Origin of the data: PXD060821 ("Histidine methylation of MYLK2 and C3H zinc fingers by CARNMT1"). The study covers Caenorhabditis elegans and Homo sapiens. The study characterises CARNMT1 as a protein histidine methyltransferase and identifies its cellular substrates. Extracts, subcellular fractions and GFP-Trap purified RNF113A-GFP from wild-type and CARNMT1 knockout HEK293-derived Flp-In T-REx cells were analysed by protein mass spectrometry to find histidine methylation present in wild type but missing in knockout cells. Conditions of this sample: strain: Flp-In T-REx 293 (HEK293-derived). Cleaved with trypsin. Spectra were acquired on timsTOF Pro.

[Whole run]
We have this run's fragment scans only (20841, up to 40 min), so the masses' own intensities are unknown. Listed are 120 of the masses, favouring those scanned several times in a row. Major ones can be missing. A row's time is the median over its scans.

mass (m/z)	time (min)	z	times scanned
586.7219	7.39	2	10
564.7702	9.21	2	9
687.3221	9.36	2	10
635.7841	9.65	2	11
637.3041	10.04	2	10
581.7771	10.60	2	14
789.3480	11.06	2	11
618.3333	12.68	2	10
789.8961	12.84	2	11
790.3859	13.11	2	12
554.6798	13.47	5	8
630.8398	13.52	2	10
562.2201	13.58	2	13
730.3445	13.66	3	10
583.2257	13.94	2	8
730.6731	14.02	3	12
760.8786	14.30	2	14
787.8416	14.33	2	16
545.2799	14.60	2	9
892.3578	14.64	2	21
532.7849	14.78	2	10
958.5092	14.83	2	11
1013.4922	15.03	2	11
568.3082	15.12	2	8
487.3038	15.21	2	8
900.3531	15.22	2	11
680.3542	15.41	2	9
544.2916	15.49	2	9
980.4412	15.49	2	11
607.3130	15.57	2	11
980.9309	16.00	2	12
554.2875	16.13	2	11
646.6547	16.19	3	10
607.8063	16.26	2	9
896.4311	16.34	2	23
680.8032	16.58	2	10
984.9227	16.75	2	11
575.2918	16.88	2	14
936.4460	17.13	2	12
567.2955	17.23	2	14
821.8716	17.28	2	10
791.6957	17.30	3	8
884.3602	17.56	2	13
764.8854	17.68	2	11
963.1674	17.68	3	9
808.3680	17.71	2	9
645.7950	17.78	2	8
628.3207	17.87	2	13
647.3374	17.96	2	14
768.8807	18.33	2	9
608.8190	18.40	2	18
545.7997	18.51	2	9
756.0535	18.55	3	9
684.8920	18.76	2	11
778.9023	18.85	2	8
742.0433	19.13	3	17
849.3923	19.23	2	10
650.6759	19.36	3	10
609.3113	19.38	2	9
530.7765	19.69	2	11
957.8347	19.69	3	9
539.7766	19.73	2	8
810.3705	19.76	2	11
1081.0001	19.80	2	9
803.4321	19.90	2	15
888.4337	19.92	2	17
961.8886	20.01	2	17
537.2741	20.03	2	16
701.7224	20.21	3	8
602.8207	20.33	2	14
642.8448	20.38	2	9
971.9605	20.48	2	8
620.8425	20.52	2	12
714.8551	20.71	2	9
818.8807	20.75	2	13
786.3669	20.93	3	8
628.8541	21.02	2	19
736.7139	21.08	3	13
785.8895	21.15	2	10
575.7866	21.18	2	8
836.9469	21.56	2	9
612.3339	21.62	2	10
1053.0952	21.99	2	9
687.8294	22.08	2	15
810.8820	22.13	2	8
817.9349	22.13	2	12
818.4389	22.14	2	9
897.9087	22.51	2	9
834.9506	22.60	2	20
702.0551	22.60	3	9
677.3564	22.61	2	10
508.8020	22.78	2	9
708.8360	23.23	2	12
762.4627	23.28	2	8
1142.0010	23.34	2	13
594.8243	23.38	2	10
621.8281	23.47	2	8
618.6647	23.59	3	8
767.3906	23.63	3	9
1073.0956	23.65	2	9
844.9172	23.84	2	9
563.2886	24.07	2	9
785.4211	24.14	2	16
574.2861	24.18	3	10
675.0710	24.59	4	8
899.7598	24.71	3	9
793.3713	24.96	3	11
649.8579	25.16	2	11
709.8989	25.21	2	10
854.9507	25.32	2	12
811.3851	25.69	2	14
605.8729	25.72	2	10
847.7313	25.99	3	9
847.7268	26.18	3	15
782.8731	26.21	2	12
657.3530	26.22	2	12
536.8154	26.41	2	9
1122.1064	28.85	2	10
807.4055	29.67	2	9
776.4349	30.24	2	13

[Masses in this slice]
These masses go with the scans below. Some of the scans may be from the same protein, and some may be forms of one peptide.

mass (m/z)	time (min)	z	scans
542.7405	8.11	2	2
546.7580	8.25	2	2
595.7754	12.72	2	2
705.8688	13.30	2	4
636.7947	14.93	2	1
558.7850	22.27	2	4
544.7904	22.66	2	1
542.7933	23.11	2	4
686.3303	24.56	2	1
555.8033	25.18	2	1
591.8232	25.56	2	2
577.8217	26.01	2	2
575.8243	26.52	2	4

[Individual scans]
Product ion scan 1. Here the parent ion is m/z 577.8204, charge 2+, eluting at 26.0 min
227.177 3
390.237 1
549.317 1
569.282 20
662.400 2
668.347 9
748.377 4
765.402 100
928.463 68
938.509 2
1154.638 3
Explained peaks: 569.282 y4, 668.347 y5 +V, 765.402 y6 +P, 928.463 y7 +Y, 227.177 b2 +LI, 390.237 b3 +Y, 748.377 y6-NH3, 1154.638 parent
Proposed peptide: LIYPVGFW[+3.9949]R - 85%

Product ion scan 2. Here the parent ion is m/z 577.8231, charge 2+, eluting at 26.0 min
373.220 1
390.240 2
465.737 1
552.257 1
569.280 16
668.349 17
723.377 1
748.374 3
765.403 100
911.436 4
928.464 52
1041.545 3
Same precursor as scan 1 and at about the same time. Recurring here: scan 1's b3, y4, y5, y6 and y7.
Explained peaks: 569.280 y4, 668.349 y5 +V, 765.403 y6 +P, 928.464 y7 +Y, 1041.545 y8 +I, 390.240 b3 +LIY, 552.257 y4-NH3, 748.374 y6-NH3, 911.436 y7-NH3
Proposed peptide: LIYPVGFW[+3.9949]R - 85%

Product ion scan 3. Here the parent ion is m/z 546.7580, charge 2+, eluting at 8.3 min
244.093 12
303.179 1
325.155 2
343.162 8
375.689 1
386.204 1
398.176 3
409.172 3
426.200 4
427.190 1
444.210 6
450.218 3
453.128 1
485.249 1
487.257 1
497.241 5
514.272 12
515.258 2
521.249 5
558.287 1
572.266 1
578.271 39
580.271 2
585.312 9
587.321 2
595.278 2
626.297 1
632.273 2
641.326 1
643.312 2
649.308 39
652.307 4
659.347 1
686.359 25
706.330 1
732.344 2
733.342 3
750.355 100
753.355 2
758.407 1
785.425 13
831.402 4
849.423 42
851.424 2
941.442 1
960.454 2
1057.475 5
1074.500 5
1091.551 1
Explained peaks: 303.179 y2 +QR, 450.218 y3 +M[+15.9949], 521.249 y4 +A, 578.271 y5 +G, 649.308 y6 +A, 325.155 y6^2+, 750.355 y7 +T, 849.423 y8 +V, 244.093 b2 +DQ, 343.162 b3 +V, 444.210 b4 +T, 572.266 b6 +AG, 643.312 b7 +A, 514.272 y5-CH4SO, 585.312 y6-CH4SO, 632.273 y6-NH3, 686.359 y7-CH4SO, 732.344 y7-H2O, 785.425 y8-CH4SO, 831.402 y8-H2O, 960.454 y9-NH3, 426.200 b4-H2O, 497.241 b5-H2O
Proposed peptide: DQVTAGAM[+15.9949]QR - 99%

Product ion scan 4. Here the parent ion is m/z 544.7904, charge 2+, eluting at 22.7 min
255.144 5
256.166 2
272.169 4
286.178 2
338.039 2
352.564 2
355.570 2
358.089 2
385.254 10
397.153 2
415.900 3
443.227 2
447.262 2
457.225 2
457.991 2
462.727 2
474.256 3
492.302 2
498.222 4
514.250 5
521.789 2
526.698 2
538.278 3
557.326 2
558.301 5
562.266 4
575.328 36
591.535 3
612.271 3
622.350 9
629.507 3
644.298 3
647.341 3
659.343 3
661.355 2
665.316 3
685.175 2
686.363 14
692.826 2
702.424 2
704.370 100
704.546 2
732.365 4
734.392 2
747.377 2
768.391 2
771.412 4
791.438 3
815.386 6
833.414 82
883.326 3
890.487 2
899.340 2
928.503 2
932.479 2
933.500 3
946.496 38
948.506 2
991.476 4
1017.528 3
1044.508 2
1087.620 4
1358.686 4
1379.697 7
Explained peaks: 272.169 y2 +PR, 385.254 y3 +L, 575.328 y4 +W[+3.9949], 704.370 y5 +E, 833.414 y6 +E, 946.496 y7 +L, 1017.528 y8 +A, 256.166 b3 +AAL, 514.250 b5 +EE, 255.144 y2-NH3, 558.301 y4-NH3, 686.363 y5-H2O
Proposed peptide: AALEEW[+3.9949]LPR - 90%

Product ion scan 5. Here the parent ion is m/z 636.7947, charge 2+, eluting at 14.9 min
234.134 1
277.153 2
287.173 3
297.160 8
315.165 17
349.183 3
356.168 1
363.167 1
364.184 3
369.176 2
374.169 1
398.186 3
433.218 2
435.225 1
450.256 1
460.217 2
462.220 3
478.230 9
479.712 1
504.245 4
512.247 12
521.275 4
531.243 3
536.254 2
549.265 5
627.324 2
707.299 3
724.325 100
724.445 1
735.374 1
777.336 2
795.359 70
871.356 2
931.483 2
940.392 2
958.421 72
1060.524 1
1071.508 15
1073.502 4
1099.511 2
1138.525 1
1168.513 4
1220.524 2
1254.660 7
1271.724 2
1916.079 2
Explained peaks: 349.183 y3 +SSR, 512.247 y4 +Y, 724.325 y6 +PD, 795.359 y7 +A, 398.186 y7^2+, 958.421 y8 +Y, 479.712 y8^2+, 1071.508 y9 +L, 536.254 y9^2+, 315.165 b3 +NSL, 478.230 b4 +Y, 549.265 b5 +A, 707.299 y6-NH3, 297.160 b3-H2O, 460.217 b4-H2O, 287.173 a3, 277.153 internal-LY, 364.184 internal-SLY, 435.225 internal-SLYA
Proposed peptide: NSLYAPDYSSR - 99%

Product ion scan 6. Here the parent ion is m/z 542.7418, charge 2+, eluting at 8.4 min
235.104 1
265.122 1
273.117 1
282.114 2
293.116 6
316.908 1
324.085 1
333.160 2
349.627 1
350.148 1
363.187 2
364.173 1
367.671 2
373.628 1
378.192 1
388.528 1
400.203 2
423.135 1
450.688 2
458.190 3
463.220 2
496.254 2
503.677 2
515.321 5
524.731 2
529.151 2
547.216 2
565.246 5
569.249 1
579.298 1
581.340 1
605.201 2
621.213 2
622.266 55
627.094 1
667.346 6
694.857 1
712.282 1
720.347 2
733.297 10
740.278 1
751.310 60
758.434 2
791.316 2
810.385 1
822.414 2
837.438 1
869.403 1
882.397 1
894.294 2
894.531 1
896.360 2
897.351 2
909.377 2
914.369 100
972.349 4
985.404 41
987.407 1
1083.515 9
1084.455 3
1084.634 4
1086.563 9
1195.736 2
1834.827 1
Explained peaks: 363.187 y3 +SEK, 565.246 y5 +SD, 622.266 y6 +G, 751.310 y7 +E, 914.369 y8 +Y, 985.404 y9 +A, 463.220 b4, 733.297 y7-H2O, 896.360 y8-H2O, 897.351 y8-NH3, 791.316 b8-H2O
Proposed peptide: VAYEGSDSEK - 99%

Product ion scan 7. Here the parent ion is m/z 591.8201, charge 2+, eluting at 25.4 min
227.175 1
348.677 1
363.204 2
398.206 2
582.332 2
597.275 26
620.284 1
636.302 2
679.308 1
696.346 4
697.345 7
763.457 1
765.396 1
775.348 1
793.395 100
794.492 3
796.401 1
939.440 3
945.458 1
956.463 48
Relative to scan 2, this peptide measures about 27.99 Da heavier. Shifted by that mass: scan 2's y4 to 597.275, y5 to 696.346, y6 to 793.395, y7 to 956.463.
Explained peaks: 597.275 y4, 696.346 y5 +V, 348.677 y5^2+, 793.395 y6 +P, 956.463 y7 +Y, 227.175 b2 +LI, 939.440 y7-NH3
Proposed peptide: LIYPVGFW[+31.9898]R - 85%

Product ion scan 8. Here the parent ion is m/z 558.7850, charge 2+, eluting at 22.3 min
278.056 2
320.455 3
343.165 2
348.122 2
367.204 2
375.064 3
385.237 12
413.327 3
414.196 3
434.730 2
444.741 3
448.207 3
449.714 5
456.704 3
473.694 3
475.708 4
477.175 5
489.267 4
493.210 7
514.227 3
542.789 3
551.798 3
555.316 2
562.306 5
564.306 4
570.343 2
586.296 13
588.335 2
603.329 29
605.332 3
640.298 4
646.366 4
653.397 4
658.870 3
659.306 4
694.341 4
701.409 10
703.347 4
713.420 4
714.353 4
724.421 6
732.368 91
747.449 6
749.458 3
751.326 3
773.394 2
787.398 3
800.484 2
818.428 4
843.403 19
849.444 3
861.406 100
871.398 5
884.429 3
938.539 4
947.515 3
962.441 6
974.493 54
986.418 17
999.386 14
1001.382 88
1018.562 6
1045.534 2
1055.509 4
Compared with scan 4, this peptide measures about 27.99 Da heavier. Shifted by that mass: scan 4's y4 to 603.329, y5 to 732.368, y6 to 861.406, y7 to 974.493, y8 to 1045.534.
Explained peaks: 603.329 y4, 732.368 y5 +E, 861.406 y6 +E, 974.493 y7 +L, 1045.534 y8 +A, 586.296 y4-NH3, 714.353 y5-H2O, 843.403 y6-H2O, 348.122 internal-EW[+31.9898]
Proposed peptide: AALEEW[+31.9898]LPR - 85%

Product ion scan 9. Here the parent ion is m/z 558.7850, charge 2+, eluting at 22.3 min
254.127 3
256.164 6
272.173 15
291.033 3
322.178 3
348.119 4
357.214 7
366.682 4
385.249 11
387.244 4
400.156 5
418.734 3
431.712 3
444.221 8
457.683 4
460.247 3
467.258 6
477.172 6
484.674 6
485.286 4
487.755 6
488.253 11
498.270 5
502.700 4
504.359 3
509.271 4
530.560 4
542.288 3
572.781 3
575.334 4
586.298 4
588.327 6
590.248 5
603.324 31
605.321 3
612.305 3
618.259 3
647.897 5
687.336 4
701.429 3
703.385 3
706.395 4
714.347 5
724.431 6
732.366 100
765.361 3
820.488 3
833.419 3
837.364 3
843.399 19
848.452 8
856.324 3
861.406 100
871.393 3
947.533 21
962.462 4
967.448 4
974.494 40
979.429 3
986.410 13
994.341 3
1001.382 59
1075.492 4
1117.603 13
Same precursor as scan 8 and at about the same time. The peaks in common include scan 8's y4, y5, y6 and y7.
Explained peaks: 272.173 y2 +PR, 385.249 y3 +L, 603.324 y4 +W[+31.9898], 732.366 y5 +E, 366.682 y5^2+, 861.406 y6 +E, 974.494 y7 +L, 487.755 y7^2+, 256.164 b3 +AAL, 586.298 y4-NH3, 714.347 y5-H2O, 843.399 y6-H2O, 348.119 internal-EW[+31.9898], 590.248 internal-LEEW[+31.9898]
Proposed peptide: AALEEW[+31.9898]LPR - 90%

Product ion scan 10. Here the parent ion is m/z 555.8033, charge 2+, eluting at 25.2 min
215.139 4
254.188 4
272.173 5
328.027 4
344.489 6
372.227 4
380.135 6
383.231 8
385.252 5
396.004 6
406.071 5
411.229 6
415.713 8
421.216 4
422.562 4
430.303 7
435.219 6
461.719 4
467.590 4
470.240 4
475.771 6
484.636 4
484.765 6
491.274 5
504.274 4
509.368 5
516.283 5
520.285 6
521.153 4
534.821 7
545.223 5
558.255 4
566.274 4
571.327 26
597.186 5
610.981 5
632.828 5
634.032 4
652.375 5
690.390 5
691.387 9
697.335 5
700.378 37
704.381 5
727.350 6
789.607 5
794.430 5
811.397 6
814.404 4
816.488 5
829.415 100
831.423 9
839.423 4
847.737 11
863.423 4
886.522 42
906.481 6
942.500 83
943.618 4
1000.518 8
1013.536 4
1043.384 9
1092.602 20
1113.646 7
Explained peaks: 272.173 y2 +PR, 385.252 y3 +L, 571.327 y4 +W, 700.378 y5 +E, 829.415 y6 +E, 942.500 y7 +L, 1013.536 y8 +A, 411.229 b4, 839.423 b7 +EWL, 811.397 y6-H2O, 254.188 a3, 558.255 internal-LEEW
Proposed peptide: [+26.0157]-AALEEWLPR - 85%

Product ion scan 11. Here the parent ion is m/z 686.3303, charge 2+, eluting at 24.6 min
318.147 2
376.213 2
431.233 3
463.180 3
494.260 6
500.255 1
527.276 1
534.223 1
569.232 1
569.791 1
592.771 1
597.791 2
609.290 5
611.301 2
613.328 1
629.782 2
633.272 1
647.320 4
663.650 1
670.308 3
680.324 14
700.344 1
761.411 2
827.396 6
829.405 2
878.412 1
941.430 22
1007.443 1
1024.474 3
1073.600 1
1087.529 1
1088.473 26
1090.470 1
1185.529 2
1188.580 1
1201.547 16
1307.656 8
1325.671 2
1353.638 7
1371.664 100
Explained peaks: 494.260 y4, 609.290 y5 +D, 680.324 y6 +A, 827.396 y7 +F, 941.430 y8 +N, 1088.473 y9 +M[+15.9949], 1201.547 y10 +L, 629.782 y11^2+ +G, 431.233 b4, 878.412 b8, 1007.443 b9 +E, 1024.474 y9-CH4SO, 592.771 y10-NH3^2+, 597.791 y11-CH4SO^2+, 1371.664 parent, 318.147 internal-GLM[+15.9949], 463.180 internal-FADE
Proposed peptide: LGLM[+15.9949]NFADEFAK - 99%

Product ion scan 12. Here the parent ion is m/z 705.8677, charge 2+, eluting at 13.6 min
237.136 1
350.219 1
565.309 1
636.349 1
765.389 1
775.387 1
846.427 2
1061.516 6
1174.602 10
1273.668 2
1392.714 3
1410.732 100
Explained peaks: 775.387 y6, 846.427 y7 +A, 1061.516 y9 +SQ, 1174.602 y10 +I, 1273.668 y11 +V, 237.136 b2 +HV, 350.219 b3 +I, 565.309 b5 +SQ, 636.349 b6 +A, 765.389 b7 +E, 1410.732 parent
Proposed peptide: HVISQAETELQR - 99%

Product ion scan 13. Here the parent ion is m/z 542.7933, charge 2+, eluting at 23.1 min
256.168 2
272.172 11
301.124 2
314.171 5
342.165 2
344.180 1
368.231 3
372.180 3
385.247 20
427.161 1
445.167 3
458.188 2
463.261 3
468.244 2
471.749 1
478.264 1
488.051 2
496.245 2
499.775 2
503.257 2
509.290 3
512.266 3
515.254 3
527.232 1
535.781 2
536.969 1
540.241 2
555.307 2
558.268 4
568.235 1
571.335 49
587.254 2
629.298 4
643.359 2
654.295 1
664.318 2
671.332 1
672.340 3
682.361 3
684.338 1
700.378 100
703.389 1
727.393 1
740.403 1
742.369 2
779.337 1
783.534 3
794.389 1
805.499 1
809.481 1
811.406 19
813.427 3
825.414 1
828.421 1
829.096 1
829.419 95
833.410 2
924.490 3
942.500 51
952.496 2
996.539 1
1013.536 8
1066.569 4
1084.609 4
Compared with scan 4, this peptide measures about 3.99 Da lighter. The peaks in common include scan 4's b3 and y2. Moved by the same mass: that scan's y4 to 571.335, y5 to 700.378, y6 to 829.419, y7 to 942.500, y8 to 1013.536.
Explained peaks: 272.172 y2 +PR, 571.335 y4 +WL, 700.378 y5 +E, 829.419 y6 +E, 942.500 y7 +L, 471.749 y7^2+, 1013.536 y8 +A, 256.168 b3 +AAL, 813.427 b7, 368.231 y3-NH3, 682.361 y5-H2O, 811.406 y6-H2O, 924.490 y7-H2O, 496.245 b5-H2O, 314.171 internal-ALE
Proposed peptide: AALEEWLPR - 99%

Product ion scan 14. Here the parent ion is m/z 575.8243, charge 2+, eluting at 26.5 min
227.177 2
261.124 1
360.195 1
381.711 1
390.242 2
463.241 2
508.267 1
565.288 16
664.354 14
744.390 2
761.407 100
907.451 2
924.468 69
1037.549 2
Relative to scan 1, this peptide measures about 3.99 Da lighter. The peaks in common include scan 1's b2 and b3. Moved by the same mass: scan 1's y4 to 565.288, y5 to 664.354, y6 to 761.407, y7 to 924.468.
Explained peaks: 508.267 y3 +FWR, 565.288 y4 +G, 664.354 y5 +V, 761.407 y6 +P, 924.468 y7 +Y, 1037.549 y8 +I, 227.177 b2 +LI, 390.242 b3 +Y, 744.390 y6-NH3, 907.451 y7-NH3, 261.124 internal-YP
Proposed peptide: LIYPVGFWR - 99%

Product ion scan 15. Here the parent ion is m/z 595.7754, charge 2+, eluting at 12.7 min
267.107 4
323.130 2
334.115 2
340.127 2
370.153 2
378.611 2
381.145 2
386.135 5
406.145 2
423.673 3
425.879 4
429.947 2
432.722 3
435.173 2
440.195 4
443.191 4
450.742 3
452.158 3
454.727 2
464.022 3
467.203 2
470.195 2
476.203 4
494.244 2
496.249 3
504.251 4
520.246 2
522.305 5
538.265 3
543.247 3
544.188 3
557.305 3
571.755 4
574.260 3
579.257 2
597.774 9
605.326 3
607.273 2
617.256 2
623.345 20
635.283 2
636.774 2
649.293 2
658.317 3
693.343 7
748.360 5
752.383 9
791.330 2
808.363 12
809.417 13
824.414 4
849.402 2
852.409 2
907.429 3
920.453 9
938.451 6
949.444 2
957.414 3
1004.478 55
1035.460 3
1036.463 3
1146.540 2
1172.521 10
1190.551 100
Explained peaks: 443.191 y4, 693.343 y6 +HL, 808.363 y7 +D, 907.429 y8 +V, 1004.478 y9 +P, 538.265 y10^2+ +A, 635.283 b6, 748.360 b7 +L, 1035.460 b10 +GTE, 267.107 y2-H2O, 1190.551 parent, 1036.463 b10 isotope
Proposed peptide: DAPVDHLGTEH - 99%

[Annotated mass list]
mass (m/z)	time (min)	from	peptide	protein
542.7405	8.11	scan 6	VAYEGSDSEK	NTHL1
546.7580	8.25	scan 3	DQVTAGAM[+15.9949]QR	NTHL1
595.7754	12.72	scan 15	DAPVDHLGTEH	NTHL1
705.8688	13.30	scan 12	HVISQAETELQR	CIBAR1
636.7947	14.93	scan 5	NSLYAPDYSSR	CIBAR1
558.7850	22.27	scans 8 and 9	AALEEW[+31.9898]LPR	NTHL1
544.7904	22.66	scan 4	AALEEW[+3.9949]LPR	NTHL1
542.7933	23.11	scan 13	AALEEWLPR	NTHL1
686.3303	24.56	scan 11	LGLM[+15.9949]NFADEFAK	CIBAR1
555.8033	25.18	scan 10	[+26.0157]-AALEEWLPR	NTHL1
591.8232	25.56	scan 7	LIYPVGFW[+31.9898]R	NTHL1
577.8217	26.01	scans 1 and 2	LIYPVGFW[+3.9949]R	NTHL1
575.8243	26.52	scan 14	LIYPVGFWR	NTHL1

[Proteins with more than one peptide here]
- Scans 1, 2, 3, 4, 6, 7, 8, 9, 10, 13, 14 and 15: 5 peptides of Endonuclease III-like protein 1 (NTHL1, P78549, Homo sapiens). These scans cover residues 58-67, 99-109, 136-145, 167-175 and 256-264 of its 304 residues.
- Scans 5, 11 and 12: 3 peptides of CBY1-interacting BAR domain-containing protein 1 (CIBAR1, A1XBS5, Homo sapiens). These scans cover residues 68-79, 142-153 and 223-233 of its 289 residues.